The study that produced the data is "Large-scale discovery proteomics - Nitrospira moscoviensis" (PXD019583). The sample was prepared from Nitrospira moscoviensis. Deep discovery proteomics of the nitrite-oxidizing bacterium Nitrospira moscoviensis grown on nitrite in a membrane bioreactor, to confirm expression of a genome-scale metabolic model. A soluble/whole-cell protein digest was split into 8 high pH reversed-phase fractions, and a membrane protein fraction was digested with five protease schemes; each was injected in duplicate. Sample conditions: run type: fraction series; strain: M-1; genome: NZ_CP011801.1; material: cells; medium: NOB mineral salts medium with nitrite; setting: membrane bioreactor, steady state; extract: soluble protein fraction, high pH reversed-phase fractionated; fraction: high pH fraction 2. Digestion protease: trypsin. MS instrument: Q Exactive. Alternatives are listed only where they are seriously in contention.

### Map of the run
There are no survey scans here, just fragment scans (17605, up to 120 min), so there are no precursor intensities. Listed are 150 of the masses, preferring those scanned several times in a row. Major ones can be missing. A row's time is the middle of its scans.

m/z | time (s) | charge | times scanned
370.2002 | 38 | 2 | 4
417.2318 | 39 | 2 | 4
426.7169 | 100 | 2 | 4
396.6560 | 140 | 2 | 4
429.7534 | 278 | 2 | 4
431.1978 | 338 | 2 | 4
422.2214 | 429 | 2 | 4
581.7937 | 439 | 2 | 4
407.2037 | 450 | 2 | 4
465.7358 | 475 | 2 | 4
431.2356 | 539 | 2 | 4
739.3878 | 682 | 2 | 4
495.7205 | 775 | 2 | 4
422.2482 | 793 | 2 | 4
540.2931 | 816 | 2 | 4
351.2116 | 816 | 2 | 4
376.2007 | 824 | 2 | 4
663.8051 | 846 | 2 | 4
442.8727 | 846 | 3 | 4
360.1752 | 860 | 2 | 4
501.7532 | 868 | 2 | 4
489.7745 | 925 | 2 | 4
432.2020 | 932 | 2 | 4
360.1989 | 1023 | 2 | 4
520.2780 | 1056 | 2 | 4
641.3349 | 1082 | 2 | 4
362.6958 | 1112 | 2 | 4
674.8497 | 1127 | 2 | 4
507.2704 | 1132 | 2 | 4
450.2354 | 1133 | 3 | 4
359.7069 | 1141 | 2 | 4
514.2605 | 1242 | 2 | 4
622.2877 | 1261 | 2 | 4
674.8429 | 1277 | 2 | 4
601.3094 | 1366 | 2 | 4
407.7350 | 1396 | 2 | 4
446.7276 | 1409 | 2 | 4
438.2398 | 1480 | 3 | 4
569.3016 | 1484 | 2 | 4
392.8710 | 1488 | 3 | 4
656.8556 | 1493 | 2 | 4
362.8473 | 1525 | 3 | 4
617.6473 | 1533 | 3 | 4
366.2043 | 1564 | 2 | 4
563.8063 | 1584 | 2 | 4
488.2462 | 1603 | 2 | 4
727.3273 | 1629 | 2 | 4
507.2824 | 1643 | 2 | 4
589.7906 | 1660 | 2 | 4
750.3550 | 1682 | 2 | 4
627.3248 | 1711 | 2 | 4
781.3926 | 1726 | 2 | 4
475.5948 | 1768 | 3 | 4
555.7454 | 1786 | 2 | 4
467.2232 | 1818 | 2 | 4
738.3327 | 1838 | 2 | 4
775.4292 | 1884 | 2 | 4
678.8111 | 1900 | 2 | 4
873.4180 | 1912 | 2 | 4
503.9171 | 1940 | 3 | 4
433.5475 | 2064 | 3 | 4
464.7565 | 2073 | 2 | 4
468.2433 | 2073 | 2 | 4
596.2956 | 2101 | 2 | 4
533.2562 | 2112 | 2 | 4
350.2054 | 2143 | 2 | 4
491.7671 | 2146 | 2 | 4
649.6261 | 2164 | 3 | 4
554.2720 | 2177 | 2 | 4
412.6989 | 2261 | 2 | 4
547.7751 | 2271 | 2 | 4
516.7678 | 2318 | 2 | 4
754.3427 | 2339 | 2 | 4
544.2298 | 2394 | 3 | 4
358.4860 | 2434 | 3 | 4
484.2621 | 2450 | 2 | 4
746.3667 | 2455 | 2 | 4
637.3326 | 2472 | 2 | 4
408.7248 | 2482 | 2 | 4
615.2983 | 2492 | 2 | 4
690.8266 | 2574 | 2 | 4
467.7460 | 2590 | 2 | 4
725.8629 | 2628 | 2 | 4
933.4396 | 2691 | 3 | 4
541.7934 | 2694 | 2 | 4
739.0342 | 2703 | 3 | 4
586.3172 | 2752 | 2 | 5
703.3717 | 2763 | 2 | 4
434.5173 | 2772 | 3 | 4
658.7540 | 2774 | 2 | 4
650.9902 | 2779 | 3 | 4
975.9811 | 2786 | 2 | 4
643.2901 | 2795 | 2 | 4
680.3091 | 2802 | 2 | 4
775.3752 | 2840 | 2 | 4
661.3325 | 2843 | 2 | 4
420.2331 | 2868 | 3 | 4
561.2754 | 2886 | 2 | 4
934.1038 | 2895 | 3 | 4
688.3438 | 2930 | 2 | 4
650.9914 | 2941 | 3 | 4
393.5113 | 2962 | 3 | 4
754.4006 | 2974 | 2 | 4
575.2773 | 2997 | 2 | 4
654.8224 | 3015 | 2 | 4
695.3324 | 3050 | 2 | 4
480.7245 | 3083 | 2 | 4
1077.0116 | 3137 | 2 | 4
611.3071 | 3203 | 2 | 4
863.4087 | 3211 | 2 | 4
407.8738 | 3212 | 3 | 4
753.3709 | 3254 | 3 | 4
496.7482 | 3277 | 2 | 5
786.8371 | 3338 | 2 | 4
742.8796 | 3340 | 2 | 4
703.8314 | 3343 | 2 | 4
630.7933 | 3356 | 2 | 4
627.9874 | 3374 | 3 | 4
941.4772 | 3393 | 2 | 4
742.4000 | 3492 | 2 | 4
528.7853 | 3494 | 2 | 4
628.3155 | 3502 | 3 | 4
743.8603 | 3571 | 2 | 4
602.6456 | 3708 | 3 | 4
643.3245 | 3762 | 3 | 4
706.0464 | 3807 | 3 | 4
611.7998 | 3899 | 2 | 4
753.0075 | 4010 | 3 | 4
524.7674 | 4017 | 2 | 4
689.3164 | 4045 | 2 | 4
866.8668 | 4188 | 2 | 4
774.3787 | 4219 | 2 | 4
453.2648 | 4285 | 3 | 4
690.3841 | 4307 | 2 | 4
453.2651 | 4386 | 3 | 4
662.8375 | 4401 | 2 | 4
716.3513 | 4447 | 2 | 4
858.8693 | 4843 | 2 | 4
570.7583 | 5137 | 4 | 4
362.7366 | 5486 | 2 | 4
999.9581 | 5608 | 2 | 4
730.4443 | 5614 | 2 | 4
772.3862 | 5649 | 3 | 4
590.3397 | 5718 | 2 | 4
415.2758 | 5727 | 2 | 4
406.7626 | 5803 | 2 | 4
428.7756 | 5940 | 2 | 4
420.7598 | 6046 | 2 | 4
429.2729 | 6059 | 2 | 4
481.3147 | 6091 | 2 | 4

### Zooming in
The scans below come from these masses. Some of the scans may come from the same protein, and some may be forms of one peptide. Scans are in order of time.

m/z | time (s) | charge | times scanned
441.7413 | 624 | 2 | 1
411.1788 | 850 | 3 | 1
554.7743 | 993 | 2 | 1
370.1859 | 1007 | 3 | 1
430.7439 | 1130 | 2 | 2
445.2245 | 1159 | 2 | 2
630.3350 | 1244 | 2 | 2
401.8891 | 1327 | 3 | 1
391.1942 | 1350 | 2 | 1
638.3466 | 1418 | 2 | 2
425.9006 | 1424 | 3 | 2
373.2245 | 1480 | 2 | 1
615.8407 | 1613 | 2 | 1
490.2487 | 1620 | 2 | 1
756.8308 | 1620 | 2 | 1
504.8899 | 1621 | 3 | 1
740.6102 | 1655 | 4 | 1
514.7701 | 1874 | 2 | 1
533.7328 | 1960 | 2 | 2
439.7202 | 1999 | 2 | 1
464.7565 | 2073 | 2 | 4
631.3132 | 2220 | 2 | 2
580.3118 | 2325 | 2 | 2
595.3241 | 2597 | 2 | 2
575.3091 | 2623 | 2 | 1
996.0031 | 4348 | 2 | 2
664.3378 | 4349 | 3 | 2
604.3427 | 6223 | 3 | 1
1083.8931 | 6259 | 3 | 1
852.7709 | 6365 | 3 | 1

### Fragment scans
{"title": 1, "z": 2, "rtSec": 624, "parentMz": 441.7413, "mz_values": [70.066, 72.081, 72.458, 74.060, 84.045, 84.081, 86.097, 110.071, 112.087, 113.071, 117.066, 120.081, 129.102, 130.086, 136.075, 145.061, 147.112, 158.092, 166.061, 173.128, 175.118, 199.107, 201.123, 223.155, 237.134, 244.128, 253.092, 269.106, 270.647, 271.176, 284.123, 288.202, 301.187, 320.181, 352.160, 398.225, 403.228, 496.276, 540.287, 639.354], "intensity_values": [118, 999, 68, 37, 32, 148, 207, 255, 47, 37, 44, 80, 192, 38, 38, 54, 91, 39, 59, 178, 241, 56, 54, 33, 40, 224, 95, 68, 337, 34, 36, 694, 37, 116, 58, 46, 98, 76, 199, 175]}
Interpreted peaks:
- 175.118: y1 +R
- 288.202: y2 +I
- 403.228: y3 +D
- 540.287: y4 +H
- 270.647: y4 2+
- 639.354: y5 +V
- 320.181: y5 2+
- 398.225: y7 2+ +GV
- 145.061: b2 +SG
- 244.128: b3 +V
- 158.092: y1-NH3
- 271.176: y2-NH3
- 117.066: a2
- 237.134: int VH
- 253.092: int HD
- 352.160: int VHD
- 72.081: Imm-V
- 86.097: Imm-L/I
- 110.071: Imm-H
- 112.087: Imm-R-NH3
Peptide candidates:
1. SGVVHDIR: 0.99

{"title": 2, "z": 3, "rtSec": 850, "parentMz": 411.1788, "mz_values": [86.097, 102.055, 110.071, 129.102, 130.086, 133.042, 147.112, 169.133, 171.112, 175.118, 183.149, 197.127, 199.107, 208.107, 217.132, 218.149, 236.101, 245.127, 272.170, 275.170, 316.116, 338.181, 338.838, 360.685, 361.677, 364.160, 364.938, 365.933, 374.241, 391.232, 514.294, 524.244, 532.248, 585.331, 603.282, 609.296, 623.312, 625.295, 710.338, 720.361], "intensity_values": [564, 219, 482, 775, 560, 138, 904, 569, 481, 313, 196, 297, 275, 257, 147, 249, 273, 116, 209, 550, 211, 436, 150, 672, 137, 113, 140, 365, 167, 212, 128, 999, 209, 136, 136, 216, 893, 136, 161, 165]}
Interpreted peaks:
- 147.112: y1 +K
- 218.149: y2 +A
- 275.170: y3 +G
- 374.241: y4 +V
- 129.102: y1-H2O
- 130.086: y1-NH3
- 86.097: Imm-L/I
- 102.055: Imm-E
- 110.071: Imm-H
Peptide candidates:
1. GEAHPIEAVGAK with an iron(III) ion in place of three protons (+52.911 Da); the site is not settled: 0.40

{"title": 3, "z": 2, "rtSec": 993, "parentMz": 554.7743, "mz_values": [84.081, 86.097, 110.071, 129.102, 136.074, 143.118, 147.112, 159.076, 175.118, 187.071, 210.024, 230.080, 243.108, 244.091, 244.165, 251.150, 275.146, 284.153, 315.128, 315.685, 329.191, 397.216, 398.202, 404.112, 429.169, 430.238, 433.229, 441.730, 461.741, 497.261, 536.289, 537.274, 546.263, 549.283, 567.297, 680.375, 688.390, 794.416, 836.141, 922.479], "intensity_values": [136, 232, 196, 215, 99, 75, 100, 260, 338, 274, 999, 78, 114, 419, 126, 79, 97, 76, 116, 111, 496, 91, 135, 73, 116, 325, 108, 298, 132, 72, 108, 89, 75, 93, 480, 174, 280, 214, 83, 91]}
Interpreted peaks:
- 175.118: y1 +R
- 329.191: y3 +PG
- 430.238: y4 +T
- 567.297: y5 +H
- 284.153: y5 2+
- 680.375: y6 +L
- 794.416: y7 +N
- 433.229: y8 2+ +A
- 922.479: y9 +G
- 461.741: y9 2+
- 497.261: y10 2+ +A
- 187.071: b2 +DA
- 244.091: b3 +G
- 315.128: b4 +A
- 429.169: b5 +N
- 549.283: y5-H2O
- 275.146: y5-H2O 2+
- 159.076: a2
- 546.263: prec-NH3 2+
- 243.108: int GAN
- 251.150: int LH
- 86.097: Imm-L/I
- 110.071: Imm-H
Peptide candidates:
1. DAGANLHTPGR: 0.99

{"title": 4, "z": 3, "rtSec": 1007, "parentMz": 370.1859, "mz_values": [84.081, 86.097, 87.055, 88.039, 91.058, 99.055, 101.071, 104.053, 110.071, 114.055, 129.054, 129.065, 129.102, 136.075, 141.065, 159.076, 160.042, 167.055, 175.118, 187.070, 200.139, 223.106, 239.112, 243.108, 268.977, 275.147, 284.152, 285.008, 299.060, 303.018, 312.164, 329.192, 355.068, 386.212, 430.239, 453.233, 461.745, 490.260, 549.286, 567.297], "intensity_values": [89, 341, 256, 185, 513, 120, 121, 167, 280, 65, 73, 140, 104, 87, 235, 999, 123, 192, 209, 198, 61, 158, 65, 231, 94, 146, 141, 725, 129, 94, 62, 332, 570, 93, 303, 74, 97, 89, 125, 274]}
The same neutral mass as scan 3, at another charge and at about the same time. Shared peaks include scan 3's b2, y1, y3, y4, y5, y5 2+ and y9 2+.
Interpreted peaks:
- 175.118: y1 +R
- 329.192: y3 +PG
- 430.239: y4 +T
- 567.297: y5 +H
- 284.152: y5 2+
- 461.745: y9 2+
- 187.070: b2 +DA
- 312.164: y3-NH3
- 549.286: y5-H2O
- 275.147: y5-H2O 2+
- 453.233: y9-NH3 2+
- 88.039: a1
- 159.076: a2
- 101.071: int AG-CO
- 129.065: int AG
- 239.112: int HT
- 243.108: int GAN
- 86.097: Imm-L/I
- 87.055: Imm-N
- 110.071: Imm-H
Peptide candidates:
1. DAGANLHTPGR: 0.99

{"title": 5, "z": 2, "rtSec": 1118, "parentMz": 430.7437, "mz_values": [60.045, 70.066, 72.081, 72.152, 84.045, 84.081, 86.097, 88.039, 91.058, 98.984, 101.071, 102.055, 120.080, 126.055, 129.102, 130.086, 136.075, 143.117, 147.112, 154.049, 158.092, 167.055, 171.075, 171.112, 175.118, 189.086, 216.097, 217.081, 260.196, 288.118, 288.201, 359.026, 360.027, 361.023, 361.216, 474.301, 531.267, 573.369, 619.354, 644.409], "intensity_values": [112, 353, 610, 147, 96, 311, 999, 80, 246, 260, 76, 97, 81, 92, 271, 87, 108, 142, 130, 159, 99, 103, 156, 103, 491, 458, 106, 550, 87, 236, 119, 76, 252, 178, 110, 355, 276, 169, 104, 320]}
Interpreted peaks:
- 175.118: y1 +R
- 361.216: y3 +VS
- 474.301: y4 +L
- 573.369: y5 +V
- 644.409: y6 +A
- 217.081: b2 +SE
- 288.118: b3 +A
- 158.092: y1-NH3
- 60.045: a1
- 189.086: a2
- 143.117: int AV-CO
- 171.112: int AV
- 72.081: Imm-V
- 84.045: Imm-E-H2O
- 86.097: Imm-L/I
- 102.055: Imm-E
Peptide candidates:
1. SEAVLVSR: 0.99

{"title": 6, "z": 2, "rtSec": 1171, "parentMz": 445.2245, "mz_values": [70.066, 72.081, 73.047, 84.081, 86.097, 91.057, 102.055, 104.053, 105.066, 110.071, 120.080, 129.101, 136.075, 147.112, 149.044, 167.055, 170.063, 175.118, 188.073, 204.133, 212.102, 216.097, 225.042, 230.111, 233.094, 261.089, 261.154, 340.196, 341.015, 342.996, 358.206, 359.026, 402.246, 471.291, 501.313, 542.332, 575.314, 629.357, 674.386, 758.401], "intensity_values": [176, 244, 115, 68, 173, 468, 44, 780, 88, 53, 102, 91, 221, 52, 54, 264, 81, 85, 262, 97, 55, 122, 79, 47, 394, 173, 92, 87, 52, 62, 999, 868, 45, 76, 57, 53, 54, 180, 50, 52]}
Interpreted peaks:
- 147.112: y1 +K
- 204.133: y2 +G
- 261.154: y3 +G
- 358.206: y4 +P
- 471.291: y5 +L
- 542.332: y6 +A
- 629.357: y7 +S
- 758.401: y8 +E
- 261.089: b2 +ME
- 129.101: y1-H2O
- 340.196: y4-H2O
- 233.094: a2
- 212.102: int PGG
- 70.066: Imm-P
- 84.081: Imm-K-NH3
- 86.097: Imm-L/I
- 102.055: Imm-E
- 104.053: Imm-M
Peptide candidates:
1. MESALPGGK: 0.99

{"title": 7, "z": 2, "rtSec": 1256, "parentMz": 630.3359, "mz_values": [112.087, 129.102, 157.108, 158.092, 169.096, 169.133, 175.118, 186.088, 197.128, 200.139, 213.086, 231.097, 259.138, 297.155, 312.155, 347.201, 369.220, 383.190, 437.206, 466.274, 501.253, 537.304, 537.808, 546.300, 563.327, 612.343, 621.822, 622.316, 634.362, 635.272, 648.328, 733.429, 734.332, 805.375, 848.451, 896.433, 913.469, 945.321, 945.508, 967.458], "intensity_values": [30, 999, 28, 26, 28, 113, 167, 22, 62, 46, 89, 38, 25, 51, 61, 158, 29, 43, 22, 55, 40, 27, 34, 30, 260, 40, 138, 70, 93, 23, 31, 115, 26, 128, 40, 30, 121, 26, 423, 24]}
Interpreted peaks:
- 175.118: y1 +R
- 369.220: y3 +PP
- 466.274: y4 +P
- 563.327: y5 +P
- 634.362: y6 +A
- 733.429: y7 +V
- 848.451: y8 +D
- 945.508: y9 +P
- 537.304: y10 2+ +K
- 157.108: y1-H2O
- 158.092: y1-NH3
- 546.300: y5-NH3
- 297.155: b3-H2O
- 621.822: prec-NH3 2+
- 312.155: int PDV
- 383.190: int PDVA
- 112.087: Imm-R-NH3
- 537.808: y10 2+ isotope
Peptide candidates:
1. DAKPDVAPPPPR: 0.99
Probable co-eluting peptide: RAGVVESVDATR/2 at m/z 630.33, with y3 347.201, b6 612.343, y6 648.328, b9 913.469

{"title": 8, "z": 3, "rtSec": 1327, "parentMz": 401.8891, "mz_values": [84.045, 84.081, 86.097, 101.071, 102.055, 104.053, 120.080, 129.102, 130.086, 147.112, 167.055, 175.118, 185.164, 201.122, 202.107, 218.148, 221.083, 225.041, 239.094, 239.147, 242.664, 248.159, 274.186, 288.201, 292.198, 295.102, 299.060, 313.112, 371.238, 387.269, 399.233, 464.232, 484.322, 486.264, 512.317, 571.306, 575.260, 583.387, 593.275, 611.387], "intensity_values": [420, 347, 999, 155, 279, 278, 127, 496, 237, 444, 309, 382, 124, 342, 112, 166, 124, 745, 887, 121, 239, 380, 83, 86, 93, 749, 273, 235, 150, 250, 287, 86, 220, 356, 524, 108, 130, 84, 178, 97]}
Interpreted peaks:
- 147.112: y1 +K
- 248.159: y2 +T
- 464.232: y4 +TD
- 593.275: y5 +E
- 399.233: b3 +LRE
- 512.317: b4 +L
- 611.387: b5 +V
- 129.102: y1-H2O
- 130.086: y1-NH3
- 575.260: y5-H2O
- 371.238: a3
- 484.322: a4
- 583.387: a5
- 84.045: Imm-E-H2O
- 84.081: Imm-K-NH3
- 86.097: Imm-L/I
- 102.055: Imm-E
Peptide candidates:
1. LRELVETDTK: 0.99

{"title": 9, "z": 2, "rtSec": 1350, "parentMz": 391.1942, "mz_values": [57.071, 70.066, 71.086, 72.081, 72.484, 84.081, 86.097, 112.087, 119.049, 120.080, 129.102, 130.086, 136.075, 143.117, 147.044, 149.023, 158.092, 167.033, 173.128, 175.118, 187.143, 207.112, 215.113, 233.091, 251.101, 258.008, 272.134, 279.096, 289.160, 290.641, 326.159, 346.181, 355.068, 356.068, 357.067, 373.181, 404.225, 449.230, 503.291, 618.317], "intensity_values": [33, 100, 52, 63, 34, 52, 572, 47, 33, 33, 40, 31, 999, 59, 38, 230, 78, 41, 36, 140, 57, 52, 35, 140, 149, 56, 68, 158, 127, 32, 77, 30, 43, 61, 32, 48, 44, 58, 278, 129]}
Interpreted peaks:
- 175.118: y1 +R
- 289.160: y3 +GG
- 503.291: y5 +IT
- 618.317: y6 +D
- 279.096: b2 +YD
- 158.092: y1-NH3
- 215.113: y2-NH3
- 272.134: y3-NH3
- 373.181: y4-NH3
- 251.101: a2
- 86.097: Imm-L/I
- 112.087: Imm-R-NH3
- 136.075: Imm-Y
Peptide candidates:
1. YDITGGR: 0.95

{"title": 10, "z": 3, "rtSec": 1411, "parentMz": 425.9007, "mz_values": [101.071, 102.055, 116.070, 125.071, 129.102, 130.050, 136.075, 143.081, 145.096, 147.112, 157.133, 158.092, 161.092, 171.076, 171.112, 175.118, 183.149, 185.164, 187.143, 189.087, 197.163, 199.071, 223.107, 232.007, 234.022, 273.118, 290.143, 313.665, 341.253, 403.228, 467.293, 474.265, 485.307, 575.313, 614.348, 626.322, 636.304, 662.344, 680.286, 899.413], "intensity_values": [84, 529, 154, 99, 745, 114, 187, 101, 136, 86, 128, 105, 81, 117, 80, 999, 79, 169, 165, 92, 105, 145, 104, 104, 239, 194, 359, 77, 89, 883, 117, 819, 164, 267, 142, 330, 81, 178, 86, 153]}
Interpreted peaks:
- 175.118: y1 +R
- 290.143: y2 +D
- 403.228: y3 +L
- 474.265: y4 +A
- 575.313: y5 +T
- 662.344: y6 +S
- 341.253: b3 +KLV
- 485.307: b5 +GS
- 614.348: b6 +E
- 158.092: y1-NH3
- 273.118: y2-NH3
- 467.293: b5-H2O
- 161.092: int ST-CO
- 171.076: int ST-H2O
- 189.087: int ST
- 102.055: Imm-E
Peptide candidates:
1. KLVGSESTALDR: 0.99

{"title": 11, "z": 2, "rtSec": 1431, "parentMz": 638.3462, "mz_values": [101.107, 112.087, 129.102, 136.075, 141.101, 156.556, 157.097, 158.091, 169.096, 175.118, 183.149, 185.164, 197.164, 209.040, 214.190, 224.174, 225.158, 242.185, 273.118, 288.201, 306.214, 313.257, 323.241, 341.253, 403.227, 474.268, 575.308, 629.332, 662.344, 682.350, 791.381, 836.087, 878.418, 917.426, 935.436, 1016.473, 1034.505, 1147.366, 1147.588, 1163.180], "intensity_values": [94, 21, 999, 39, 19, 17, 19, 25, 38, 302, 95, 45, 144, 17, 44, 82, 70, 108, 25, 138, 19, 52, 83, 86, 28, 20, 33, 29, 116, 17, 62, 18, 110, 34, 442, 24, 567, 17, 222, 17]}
Same neutral mass as scan 10, in a different charge state and at about the same time. Recurring here: scan 10's b3, y1, y3, y4, y5 and y6.
Interpreted peaks:
- 175.118: y1 +R
- 403.227: y3 +LD
- 474.268: y4 +A
- 575.308: y5 +T
- 662.344: y6 +S
- 791.381: y7 +E
- 878.418: y8 +S
- 935.436: y9 +G
- 1034.505: y10 +V
- 1147.588: y11 +L
- 242.185: b2 +KL
- 341.253: b3 +V
- 158.091: y1-NH3
- 273.118: y2-NH3
- 917.426: y9-H2O
- 224.174: b2-H2O
- 225.158: b2-NH3
- 323.241: b3-H2O
- 101.107: a1
- 214.190: a2
- 313.257: a3
- 629.332: prec-H2O 2+
- 129.102: int VG-CO
- 157.097: int VG
- 112.087: Imm-R-NH3
Peptide candidates:
1. KLVGSESTALDR: 0.99

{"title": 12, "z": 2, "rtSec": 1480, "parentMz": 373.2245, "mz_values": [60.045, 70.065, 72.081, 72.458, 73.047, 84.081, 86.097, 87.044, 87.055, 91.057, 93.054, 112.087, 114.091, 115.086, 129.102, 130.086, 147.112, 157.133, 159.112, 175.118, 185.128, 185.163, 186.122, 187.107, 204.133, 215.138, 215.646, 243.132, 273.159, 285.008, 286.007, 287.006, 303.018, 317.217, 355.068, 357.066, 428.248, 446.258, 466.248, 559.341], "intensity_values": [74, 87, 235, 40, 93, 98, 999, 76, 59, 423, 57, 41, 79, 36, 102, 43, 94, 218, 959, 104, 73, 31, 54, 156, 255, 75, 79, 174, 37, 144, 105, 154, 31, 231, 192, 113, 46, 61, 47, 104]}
Interpreted peaks:
- 147.112: y1 +K
- 204.133: y2 +G
- 317.217: y3 +I
- 446.258: y4 +E
- 559.341: y5 +I
- 187.107: b2 +SV
- 129.102: y1-H2O
- 130.086: y1-NH3
- 186.122: y2-H2O
- 428.248: y4-H2O
- 60.045: a1
- 159.112: a2
- 215.138: int IE-CO
- 243.132: int IE
- 72.081: Imm-V
- 84.081: Imm-K-NH3
- 86.097: Imm-L/I
Peptide candidates:
1. SVIEIGK: 0.99

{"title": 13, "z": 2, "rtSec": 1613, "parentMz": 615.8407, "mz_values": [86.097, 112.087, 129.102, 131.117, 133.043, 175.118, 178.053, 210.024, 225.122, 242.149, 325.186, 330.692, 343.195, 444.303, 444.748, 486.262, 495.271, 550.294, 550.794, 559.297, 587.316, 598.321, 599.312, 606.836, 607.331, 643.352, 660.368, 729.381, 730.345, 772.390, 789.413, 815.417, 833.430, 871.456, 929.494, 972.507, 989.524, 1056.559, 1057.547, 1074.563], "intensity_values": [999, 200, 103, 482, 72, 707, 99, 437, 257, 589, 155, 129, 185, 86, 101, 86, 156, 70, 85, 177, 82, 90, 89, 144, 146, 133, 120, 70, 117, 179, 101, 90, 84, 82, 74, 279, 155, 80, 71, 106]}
Interpreted peaks:
- 175.118: y1 +R
- 444.303: y3 +IR
- 660.368: y5 +SE
- 330.692: y5 2+
- 789.413: y6 +E
- 444.748: y7 2+ +V
- 989.524: y8 +T
- 495.271: y8 2+
- 559.297: y9 2+ +Q
- 242.149: b2 +LQ
- 343.195: b3 +T
- 1056.559: b9
- 643.352: y5-NH3
- 772.390: y6-NH3
- 871.456: y7-NH3
- 972.507: y8-NH3
- 486.262: y8-H2O 2+
- 550.294: y9-H2O 2+
- 550.794: y9-NH3 2+
- 225.122: b2-NH3
- 325.186: b3-H2O
- 606.836: prec-H2O 2+
- 607.331: prec-NH3 2+
- 86.097: Imm-L/I
- 112.087: Imm-R-NH3
Peptide candidates:
1. LQTVESEIRR: 0.99

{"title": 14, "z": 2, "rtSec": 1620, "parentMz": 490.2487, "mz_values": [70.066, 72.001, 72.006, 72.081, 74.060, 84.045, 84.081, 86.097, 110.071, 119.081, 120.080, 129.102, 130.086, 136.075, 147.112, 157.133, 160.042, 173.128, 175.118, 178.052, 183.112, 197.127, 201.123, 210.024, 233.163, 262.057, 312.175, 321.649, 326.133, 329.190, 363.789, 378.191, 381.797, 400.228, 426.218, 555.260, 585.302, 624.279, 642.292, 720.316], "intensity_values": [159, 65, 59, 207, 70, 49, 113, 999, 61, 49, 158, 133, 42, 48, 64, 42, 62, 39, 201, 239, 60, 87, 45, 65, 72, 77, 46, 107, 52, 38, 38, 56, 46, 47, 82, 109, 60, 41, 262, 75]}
Interpreted peaks:
- 175.118: y1 +R
- 312.175: y2 +H
- 426.218: y3 +N
- 555.260: y4 +E
- 642.292: y5 +S
- 321.649: y5 2+
- 378.191: y6 2+ +L
- 624.279: y5-H2O
- 84.045: a1
- 197.127: a2
- 173.128: int LS-CO
- 183.112: int LS-H2O
- 201.123: int LS
- 86.097: Imm-L/I
- 110.071: Imm-H
Peptide candidates:
1. [-17.0265]-QLLSENHR: 0.99

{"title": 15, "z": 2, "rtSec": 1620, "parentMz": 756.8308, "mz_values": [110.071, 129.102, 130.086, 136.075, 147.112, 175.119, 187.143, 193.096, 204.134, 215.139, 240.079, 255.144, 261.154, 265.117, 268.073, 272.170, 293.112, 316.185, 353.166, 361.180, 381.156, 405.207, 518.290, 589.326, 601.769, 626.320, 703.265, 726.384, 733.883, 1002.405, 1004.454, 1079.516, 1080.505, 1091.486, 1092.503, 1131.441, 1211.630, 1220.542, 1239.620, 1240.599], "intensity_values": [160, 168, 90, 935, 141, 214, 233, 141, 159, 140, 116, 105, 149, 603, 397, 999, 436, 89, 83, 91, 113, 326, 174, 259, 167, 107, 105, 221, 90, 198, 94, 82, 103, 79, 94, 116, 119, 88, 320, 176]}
Interpreted peaks:
- 147.112: y1 +K
- 204.134: y2 +G
- 261.154: y3 +G
- 405.207: y5 +GS
- 518.290: y6 +I
- 589.326: y7 +A
- 726.384: y8 +H
- 1220.542: y12
- 293.112: b2 +YE
- 129.102: y1-H2O
- 130.086: y1-NH3
- 601.769: y12-H2O 2+
- 265.117: a2
- 110.071: Imm-H
- 136.075: Imm-Y
Peptide candidates:
1. YEESDYHAIGSGGK: 0.99

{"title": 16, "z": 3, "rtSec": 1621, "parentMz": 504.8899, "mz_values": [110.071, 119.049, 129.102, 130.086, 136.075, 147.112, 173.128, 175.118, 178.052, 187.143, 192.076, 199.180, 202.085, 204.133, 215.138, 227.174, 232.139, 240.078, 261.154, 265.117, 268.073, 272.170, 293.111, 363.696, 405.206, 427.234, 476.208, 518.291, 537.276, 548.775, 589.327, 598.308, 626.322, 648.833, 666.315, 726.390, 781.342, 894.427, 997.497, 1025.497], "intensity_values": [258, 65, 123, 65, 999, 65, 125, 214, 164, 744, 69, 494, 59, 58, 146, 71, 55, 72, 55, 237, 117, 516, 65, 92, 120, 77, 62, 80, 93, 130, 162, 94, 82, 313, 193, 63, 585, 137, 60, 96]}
Same neutral mass as scan 15, in a different charge state and at about the same time. Recurring here: scan 15's b2, y1, y2, y3, y5, y6, y7 and y8.
Interpreted peaks:
- 147.112: y1 +K
- 204.133: y2 +G
- 261.154: y3 +G
- 405.206: y5 +GS
- 518.291: y6 +I
- 589.327: y7 +A
- 726.390: y8 +H
- 363.696: y8 2+
- 293.111: b2 +YE
- 129.102: y1-H2O
- 130.086: y1-NH3
- 265.117: a2
- 110.071: Imm-H
- 136.075: Imm-Y
Peptide candidates:
1. YEESDYHAIGSGGK: 0.99

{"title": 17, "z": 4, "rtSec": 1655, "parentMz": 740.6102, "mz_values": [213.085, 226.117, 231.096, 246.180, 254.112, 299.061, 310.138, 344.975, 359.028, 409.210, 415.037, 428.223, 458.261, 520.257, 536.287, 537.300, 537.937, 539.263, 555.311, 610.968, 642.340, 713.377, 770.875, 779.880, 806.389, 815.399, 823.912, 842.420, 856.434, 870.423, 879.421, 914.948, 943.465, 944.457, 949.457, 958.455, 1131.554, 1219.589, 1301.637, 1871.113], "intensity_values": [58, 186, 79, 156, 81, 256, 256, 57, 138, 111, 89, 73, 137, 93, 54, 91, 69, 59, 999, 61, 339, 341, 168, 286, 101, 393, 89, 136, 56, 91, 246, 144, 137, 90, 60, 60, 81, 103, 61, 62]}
Interpreted peaks:
- 246.180: y2 +VK
- 458.261: y4 +PD
- 555.311: y5 +P
- 642.340: y6 +S
- 713.377: y7 +A
- 842.420: y8 +E
- 943.465: y9 +T
- 1131.554: y11 +ST
- 1219.589: b11
- 779.880: b15 2+
- 520.257: b15 3+
- 815.399: b16 2+ +A
- 879.421: b17 2+ +Q
- 914.948: b18 2+ +A
- 958.455: b19 2+ +S
- 537.300: y5-H2O
- 409.210: b4-NH3
- 536.287: b5-H2O
- 770.875: b15-H2O 2+
- 806.389: b16-H2O 2+
- 870.423: b17-H2O 2+
- 949.457: b19-H2O 2+
- 213.085: int PD
- 226.117: int PQ
- 231.096: int TE
- 310.138: int PPD
Peptide candidates:
1. EAKPQPTTQTHPAGNAQASTTEASPPDVK: 0.90

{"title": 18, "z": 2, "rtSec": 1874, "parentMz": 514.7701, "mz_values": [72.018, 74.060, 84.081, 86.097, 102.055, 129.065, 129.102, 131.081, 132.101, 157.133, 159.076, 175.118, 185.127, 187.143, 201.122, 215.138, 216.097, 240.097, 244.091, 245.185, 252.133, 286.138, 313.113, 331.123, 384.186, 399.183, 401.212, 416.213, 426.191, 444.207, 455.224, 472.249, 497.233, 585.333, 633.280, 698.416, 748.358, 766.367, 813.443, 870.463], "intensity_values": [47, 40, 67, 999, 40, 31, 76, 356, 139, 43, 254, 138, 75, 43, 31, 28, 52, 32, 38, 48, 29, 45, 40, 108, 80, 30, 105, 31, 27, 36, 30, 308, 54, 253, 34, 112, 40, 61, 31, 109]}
Interpreted peaks:
- 175.118: y1 +R
- 401.212: y3 +PE
- 472.249: y4 +A
- 585.333: y5 +I
- 698.416: y6 +L
- 813.443: y7 +D
- 870.463: y8 +G
- 159.076: b2 +SA
- 216.097: b3 +G
- 331.123: b4 +D
- 444.207: b5 +L
- 384.186: y3-NH3
- 455.224: y4-NH3
- 313.113: b4-H2O
- 131.081: a2
- 416.213: a5
- 129.065: int AG
- 157.133: int IA-CO
- 185.127: int IA
- 244.091: int AGD
- 286.138: int GDL
- 86.097: Imm-L/I
- 102.055: Imm-E
Peptide candidates:
1. SAGDLIAPER: 0.99

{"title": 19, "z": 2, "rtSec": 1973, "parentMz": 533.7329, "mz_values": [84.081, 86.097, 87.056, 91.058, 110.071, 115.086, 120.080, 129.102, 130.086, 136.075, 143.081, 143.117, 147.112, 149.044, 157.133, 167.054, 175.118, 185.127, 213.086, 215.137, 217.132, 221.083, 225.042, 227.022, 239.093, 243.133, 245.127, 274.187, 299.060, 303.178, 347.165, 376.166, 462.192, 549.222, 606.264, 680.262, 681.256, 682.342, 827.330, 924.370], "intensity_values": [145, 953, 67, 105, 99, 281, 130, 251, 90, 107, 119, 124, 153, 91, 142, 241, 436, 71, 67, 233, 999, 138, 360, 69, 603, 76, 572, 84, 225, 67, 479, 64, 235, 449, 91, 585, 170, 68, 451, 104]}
Interpreted peaks:
- 175.118: y1 +R
- 347.165: y3 +GD
- 462.192: y4 +N[+0.9840]
- 549.222: y5 +S
- 680.262: y6 +M
- 827.330: y7 +F
- 143.081: b2 +AA
- 115.086: a2
- 376.166: int PFM
- 120.080: Imm-F
Peptide candidates:
1. AAPFMSN[+0.9840]GDR: 0.99

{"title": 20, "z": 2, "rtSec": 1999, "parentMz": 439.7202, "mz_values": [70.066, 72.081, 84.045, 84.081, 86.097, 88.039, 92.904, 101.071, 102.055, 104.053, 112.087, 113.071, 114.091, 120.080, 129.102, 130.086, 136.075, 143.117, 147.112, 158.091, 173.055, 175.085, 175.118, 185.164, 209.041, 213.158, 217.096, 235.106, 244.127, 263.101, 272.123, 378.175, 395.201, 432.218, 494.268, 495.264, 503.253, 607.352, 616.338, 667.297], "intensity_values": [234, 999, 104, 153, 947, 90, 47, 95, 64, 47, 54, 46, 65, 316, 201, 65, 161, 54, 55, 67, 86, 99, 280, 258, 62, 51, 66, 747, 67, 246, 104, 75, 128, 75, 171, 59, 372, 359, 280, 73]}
Interpreted peaks:
- 175.118: y1 +R
- 432.218: y3 +QE
- 503.253: y4 +A
- 616.338: y5 +L
- 263.101: b2 +DF
- 158.091: y1-NH3
- 88.039: a1
- 235.106: a2
- 84.045: Imm-E-H2O
- 86.097: Imm-L/I
- 101.071: Imm-Q
- 102.055: Imm-E
- 112.087: Imm-R-NH3
- 120.080: Imm-F
Peptide candidates:
1. DFLAQER: 0.95

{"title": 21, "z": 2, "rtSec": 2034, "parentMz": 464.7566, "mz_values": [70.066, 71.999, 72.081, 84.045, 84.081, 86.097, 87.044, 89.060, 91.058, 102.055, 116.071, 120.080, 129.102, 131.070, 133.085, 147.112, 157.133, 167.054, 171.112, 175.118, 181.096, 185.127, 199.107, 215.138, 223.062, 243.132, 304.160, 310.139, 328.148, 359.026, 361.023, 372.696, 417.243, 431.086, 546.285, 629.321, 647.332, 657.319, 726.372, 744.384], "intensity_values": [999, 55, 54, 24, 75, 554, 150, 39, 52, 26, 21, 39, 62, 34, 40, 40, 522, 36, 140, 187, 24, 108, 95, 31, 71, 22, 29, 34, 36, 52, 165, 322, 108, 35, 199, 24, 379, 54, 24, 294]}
Interpreted peaks:
- 175.118: y1 +R
- 304.160: y2 +E
- 417.243: y3 +L
- 546.285: y4 +E
- 647.332: y5 +T
- 744.384: y6 +P
- 372.696: y6 2+
- 185.127: b2 +AL
- 629.321: y5-H2O
- 726.372: y6-H2O
- 157.133: a2
- 171.112: int PT-CO
- 181.096: int PT-H2O
- 199.107: int PT
- 215.138: int EL-CO
- 243.132: int EL
- 310.139: int PTE-H2O
- 328.148: int PTE
- 70.066: Imm-P
- 84.045: Imm-E-H2O
- 86.097: Imm-L/I
- 102.055: Imm-E
Peptide candidates:
1. ALPTELER: 0.99

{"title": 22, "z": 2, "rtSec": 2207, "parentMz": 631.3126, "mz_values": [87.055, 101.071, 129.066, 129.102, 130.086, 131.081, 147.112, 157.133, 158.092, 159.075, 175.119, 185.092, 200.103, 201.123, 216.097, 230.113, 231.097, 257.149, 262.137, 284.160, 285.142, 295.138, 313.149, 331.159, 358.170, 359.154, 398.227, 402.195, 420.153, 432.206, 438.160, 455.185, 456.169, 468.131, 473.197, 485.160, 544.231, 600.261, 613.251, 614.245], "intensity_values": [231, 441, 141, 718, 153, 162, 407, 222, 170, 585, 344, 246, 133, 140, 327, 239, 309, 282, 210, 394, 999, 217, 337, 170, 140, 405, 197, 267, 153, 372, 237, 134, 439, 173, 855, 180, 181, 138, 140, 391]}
Interpreted peaks:
- 432.206: y4
- 331.159: b3 +TTQ
- 402.195: b4 +A
- 230.113: y2-H2O
- 231.097: y2-NH3
- 544.231: y5-NH3
- 185.092: b2-H2O
- 313.149: b3-H2O
- 101.071: Imm-Q
Peptide candidates:
1. TTQAVLSEPSQT: 0.90

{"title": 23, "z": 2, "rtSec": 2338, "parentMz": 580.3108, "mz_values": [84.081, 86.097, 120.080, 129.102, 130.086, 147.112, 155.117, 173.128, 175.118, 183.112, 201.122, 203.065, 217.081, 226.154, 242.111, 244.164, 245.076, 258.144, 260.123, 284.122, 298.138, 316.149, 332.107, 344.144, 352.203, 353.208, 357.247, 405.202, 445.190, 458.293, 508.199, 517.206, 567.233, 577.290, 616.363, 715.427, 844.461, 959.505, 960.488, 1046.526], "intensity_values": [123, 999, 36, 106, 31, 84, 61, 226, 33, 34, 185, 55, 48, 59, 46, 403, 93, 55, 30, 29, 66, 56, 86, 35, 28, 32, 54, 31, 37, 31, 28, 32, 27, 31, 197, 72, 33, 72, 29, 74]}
Interpreted peaks:
- 147.112: y1 +K
- 244.164: y2 +P
- 357.247: y3 +L
- 458.293: y4 +T
- 616.363: y6 +GT
- 715.427: y7 +V
- 844.461: y8 +E
- 959.505: y9 +D
- 1046.526: y10 +S
- 201.122: b2 +LS
- 316.149: b3 +D
- 445.190: b4 +E
- 129.102: y1-H2O
- 130.086: y1-NH3
- 226.154: y2-H2O
- 183.112: b2-H2O
- 298.138: b3-H2O
- 173.128: a2
- 203.065: int SD
- 217.081: int DE-CO
- 242.111: int GTT-H2O
- 245.076: int DE
- 258.144: int VGT
- 260.123: int GTT
- 332.107: int SDE
- 344.144: int DEV
- 84.081: Imm-K-NH3
- 86.097: Imm-L/I
Peptide candidates:
1. LSDEVGTTLPK: 0.99

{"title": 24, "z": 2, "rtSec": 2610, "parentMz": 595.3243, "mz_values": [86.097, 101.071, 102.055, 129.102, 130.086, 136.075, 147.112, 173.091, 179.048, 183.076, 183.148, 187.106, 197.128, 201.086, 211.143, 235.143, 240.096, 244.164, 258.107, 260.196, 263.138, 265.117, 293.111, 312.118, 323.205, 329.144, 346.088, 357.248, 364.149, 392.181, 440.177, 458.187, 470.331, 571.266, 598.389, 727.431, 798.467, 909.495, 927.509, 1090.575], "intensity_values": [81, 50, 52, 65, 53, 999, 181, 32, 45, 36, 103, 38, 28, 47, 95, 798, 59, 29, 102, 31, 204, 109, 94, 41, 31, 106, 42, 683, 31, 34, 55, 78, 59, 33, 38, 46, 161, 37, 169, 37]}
Interpreted peaks:
- 147.112: y1 +K
- 260.196: y2 +I
- 357.248: y3 +P
- 470.331: y4 +I
- 598.389: y5 +Q
- 727.431: y6 +E
- 798.467: y7 +A
- 927.509: y8 +E
- 1090.575: y9 +Y
- 263.138: b2 +VY
- 392.181: b3 +E
- 129.102: y1-H2O
- 130.086: y1-NH3
- 909.495: y8-H2O
- 235.143: a2
- 173.091: int EA-CO
- 183.076: int EA-H2O
- 183.148: int IP-CO
- 201.086: int EA
- 211.143: int IP
- 240.096: int EQ-H2O
- 258.107: int EQ
- 265.117: int YE-CO
- 293.111: int YE
- 329.144: int AEQ
- 364.149: int YEA
- 458.187: int EAEQ
- 86.097: Imm-L/I
- 101.071: Imm-Q
- 102.055: Imm-E
- 136.075: Imm-Y
Peptide candidates:
1. VYEAEQIPIK: 0.99

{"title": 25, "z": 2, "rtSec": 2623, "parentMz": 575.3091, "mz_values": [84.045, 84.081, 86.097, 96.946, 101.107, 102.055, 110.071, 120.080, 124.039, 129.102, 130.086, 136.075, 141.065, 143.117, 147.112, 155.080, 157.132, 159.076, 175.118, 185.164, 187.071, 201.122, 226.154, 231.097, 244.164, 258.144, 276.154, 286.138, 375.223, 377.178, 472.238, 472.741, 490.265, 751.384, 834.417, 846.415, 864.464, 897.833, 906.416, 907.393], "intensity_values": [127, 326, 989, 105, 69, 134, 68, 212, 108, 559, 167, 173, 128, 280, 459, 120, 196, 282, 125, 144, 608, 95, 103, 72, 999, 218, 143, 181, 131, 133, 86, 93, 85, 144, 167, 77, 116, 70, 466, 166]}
Interpreted peaks:
- 147.112: y1 +K
- 276.154: y2 +E
- 375.223: y3 +V
- 187.071: b2 +GE
- 286.138: b3 +V
- 129.102: y1-H2O
- 130.086: y1-NH3
- 159.076: a2
- 258.144: a3
- 377.178: int NYV
- 490.265: int VINY
- 84.045: Imm-E-H2O
- 84.081: Imm-K-NH3
- 86.097: Imm-L/I
- 101.107: Imm-K
- 102.055: Imm-E
- 136.075: Imm-Y
Peptide candidates:
1. GEVINYVVEK: 0.95

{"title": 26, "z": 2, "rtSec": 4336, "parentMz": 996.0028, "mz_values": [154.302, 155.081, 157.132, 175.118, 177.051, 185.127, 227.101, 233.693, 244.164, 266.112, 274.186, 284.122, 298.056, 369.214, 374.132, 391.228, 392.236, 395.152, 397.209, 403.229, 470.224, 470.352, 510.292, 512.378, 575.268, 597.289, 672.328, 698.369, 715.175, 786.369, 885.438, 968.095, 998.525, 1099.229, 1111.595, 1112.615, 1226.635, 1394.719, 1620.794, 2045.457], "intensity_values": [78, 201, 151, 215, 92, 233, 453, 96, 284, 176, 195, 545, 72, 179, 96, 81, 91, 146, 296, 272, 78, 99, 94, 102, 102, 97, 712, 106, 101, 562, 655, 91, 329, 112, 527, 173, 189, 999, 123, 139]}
Interpreted peaks:
- 175.118: y1 +R
- 274.186: y2 +V
- 403.229: y3 +E
- 575.268: y5 +GD
- 672.328: y6 +P
- 786.369: y7 +N
- 885.438: y8 +V
- 998.525: y9 +I
- 1111.595: y10 +L
- 1226.635: y11 +D
- 1394.719: y13 +PA
- 1620.794: y15 +PE
- 185.127: b2 +IA
- 597.289: b6
- 157.132: a2
- 155.081: int GP
- 227.101: int PE
- 266.112: int EGP-H2O
- 284.122: int EGP
- 397.209: int PADL
- 510.292: int PADLI
Peptide candidates:
1. IAEGPEPADLIVNPGDEVR: 0.99

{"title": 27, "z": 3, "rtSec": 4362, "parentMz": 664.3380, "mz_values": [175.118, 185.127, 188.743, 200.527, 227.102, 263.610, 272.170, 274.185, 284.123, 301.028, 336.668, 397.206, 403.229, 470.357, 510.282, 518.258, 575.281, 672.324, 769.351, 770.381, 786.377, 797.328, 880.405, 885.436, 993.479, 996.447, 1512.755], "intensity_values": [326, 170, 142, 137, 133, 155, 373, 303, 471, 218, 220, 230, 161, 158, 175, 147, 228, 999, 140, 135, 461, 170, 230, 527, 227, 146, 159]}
Same neutral mass as scan 26, in a different charge state and at about the same time. Shared peaks include that scan's b2, y1, y2, y3, y5, y6, y7 and y8.
Interpreted peaks:
- 175.118: y1 +R
- 274.185: y2 +V
- 403.229: y3 +E
- 518.258: y4 +D
- 575.281: y5 +G
- 672.324: y6 +P
- 336.668: y6 2+
- 786.377: y7 +N
- 885.436: y8 +V
- 185.127: b2 +IA
- 880.405: b9
- 993.479: b10 +L
- 769.351: y7-NH3
- 227.102: int PE
- 284.123: int EGP
- 397.206: int PADL
Peptide candidates:
1. IAEGPEPADLIVNPGDEVR: 0.99

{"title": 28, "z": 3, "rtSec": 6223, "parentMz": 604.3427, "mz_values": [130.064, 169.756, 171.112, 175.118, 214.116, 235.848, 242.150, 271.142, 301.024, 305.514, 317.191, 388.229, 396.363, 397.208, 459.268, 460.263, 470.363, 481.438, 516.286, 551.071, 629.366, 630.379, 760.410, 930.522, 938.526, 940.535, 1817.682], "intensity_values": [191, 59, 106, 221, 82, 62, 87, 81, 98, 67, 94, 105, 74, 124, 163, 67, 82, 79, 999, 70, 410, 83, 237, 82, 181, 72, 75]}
Interpreted peaks:
- 175.118: y1 +R
- 317.191: y3 +AA
- 388.229: y4 +A
- 459.268: y5 +A
- 516.286: y6 +G
- 629.366: y7 +L
- 760.410: y8 +M
- 930.522: y10 +GL
- 214.116: b3 +VGG
- 938.526: b11
- 171.112: int GL
- 242.150: int IAG
Peptide candidates:
1. VGGLEIAGLAGLMLGAAAAR: 0.99

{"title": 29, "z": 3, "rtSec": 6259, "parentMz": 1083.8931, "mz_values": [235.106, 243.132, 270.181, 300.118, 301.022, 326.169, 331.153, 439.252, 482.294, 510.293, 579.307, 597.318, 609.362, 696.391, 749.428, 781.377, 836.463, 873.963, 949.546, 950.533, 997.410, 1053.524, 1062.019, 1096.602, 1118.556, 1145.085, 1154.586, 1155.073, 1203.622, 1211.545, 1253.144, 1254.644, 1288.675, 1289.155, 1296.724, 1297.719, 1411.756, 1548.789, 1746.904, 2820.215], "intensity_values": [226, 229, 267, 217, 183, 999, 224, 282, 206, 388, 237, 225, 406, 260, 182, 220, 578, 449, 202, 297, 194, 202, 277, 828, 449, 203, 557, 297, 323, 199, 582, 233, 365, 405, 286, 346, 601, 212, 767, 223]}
Interpreted peaks: none
Peptide candidates: unidentified

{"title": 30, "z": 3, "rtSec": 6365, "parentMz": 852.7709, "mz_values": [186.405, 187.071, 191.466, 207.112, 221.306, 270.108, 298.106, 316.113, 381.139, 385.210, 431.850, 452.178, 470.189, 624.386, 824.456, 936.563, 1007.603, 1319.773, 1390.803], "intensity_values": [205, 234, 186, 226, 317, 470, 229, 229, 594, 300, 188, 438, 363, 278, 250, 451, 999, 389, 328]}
Interpreted peaks:
- 624.386: y6
- 936.563: y9 +AQL
- 1007.603: y10 +A
- 1319.773: y13 +AQI
- 1390.803: y14 +A
- 187.071: b2 +EG
- 316.113: b3 +E
- 298.106: b3-H2O
- 470.189: b5-H2O
- 385.210: int DVVA
Peptide candidates:
1. EGETAMDVVAYAAQIAAQLGAHVIK: 0.90

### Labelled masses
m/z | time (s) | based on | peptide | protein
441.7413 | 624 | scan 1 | SGVVHDIR | EfeO-type cupredoxin-like domain-containing protein (A0A0K2GH47)
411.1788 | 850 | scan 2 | GEAHPIEAVGAK with an iron(III) ion in place of three protons (+52.911 Da); the site is not settled (only a guess) | ilvC, if the peptide is right
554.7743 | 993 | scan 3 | DAGANLHTPGR | pheA
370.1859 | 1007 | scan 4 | DAGANLHTPGR | pheA
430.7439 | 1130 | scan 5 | SEAVLVSR | Type I restriction enzyme endonuclease subunit (A0A0K2GA96)
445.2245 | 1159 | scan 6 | MESALPGGK | EfeO-type cupredoxin-like domain-containing protein (A0A0K2GH47)
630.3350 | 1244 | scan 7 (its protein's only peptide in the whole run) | DAKPDVAPPPPR | napG (rests on one peptide)
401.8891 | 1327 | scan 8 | LRELVETDTK | dnaE
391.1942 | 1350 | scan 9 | YDITGGR | prcB
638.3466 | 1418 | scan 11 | KLVGSESTALDR | Uncharacterized protein (A0A0K2GI29)
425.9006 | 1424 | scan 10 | KLVGSESTALDR | Uncharacterized protein (A0A0K2GI29)
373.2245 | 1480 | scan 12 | SVIEIGK | pheA
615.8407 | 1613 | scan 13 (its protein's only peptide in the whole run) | LQTVESEIRR | Polymerase nucleotidyl transferase domain-containing protein (A0A0K2GG52) (rests on one peptide)
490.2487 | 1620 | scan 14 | [-17.0265]-QLLSENHR | Type I restriction enzyme endonuclease subunit (A0A0K2GA96)
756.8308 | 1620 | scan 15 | YEESDYHAIGSGGK | prcB
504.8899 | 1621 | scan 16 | YEESDYHAIGSGGK | prcB
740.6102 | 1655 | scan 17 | EAKPQPTTQTHPAGNAQASTTEASPPDVK | SWIM-type domain-containing protein (A0A0K2G7W1)
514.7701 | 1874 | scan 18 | SAGDLIAPER | dnaE
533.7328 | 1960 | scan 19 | AAPFMSN[+0.9840]GDR | Uncharacterized protein (A0A0K2GCT6)
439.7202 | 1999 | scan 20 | DFLAQER | Type I restriction enzyme endonuclease subunit (A0A0K2GA96)
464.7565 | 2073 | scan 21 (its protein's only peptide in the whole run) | ALPTELER | Putative P-loop guanosine triphosphatase, CobW-like (A0A0K2GFW2) (rests on one peptide)
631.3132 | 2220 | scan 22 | TTQAVLSEPSQT | rnhC
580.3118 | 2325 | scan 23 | LSDEVGTTLPK | rnhC
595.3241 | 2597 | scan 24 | VYEAEQIPIK | fbaB
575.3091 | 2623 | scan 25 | GEVINYVVEK | dnaE
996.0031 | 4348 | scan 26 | IAEGPEPADLIVNPGDEVR | EfeO-type cupredoxin-like domain-containing protein (A0A0K2GH47)
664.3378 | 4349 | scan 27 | IAEGPEPADLIVNPGDEVR | EfeO-type cupredoxin-like domain-containing protein (A0A0K2GH47)
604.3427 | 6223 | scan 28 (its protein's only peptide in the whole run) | VGGLEIAGLAGLMLGAAAAR | cobT (rests on one peptide)
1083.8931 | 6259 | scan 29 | not assigned | -
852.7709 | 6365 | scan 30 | EGETAMDVVAYAAQIAAQLGAHVIK | fbaB

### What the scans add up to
- Scans 1, 6, 26 and 27: 3 peptides of EfeO-type cupredoxin-like domain-containing protein (NITMOv2_3898, A0A0K2GH47). These scans cover residues 33-59 and 121-129 of its 143 residues.
- Scans 3, 4 and 12: 2 peptides of Bifunctional chorismate mutase/prephenate dehydratase (pheA, A0A0K2G777). These scans cover residues 29-35 and 41-51 of its 358 residues.
- Scans 5, 14 and 20: 3 peptides of Type I restriction enzyme endonuclease subunit (NITMOv2_1464, A0A0K2GA96). These scans cover residues 46-53, 366-373 and 782-788 of its 1060 residues.
- Scans 8, 18 and 25: 3 peptides of DNA polymerase III subunit alpha (dnaE, A0A0K2GC83). These scans cover residues 416-425, 485-494 and 1033-1042 of its 1153 residues.
- Scans 9, 15 and 16: 2 peptides of Proteasome subunit beta (prcB, A0A0K2GG69). These scans cover residues 173-193 of its 275 residues.
- Scans 22 and 23: 2 peptides of Ribonuclease (rnhC, A0A0K2G8L7). These scans cover residues 164-174 and 206-217 of its 217 residues.
- Scans 24 and 30: 2 peptides of fructose-bisphosphate aldolase (fbaB, A0A0K2GFX6). These scans cover residues 180-204 and 220-229 of its 307 residues.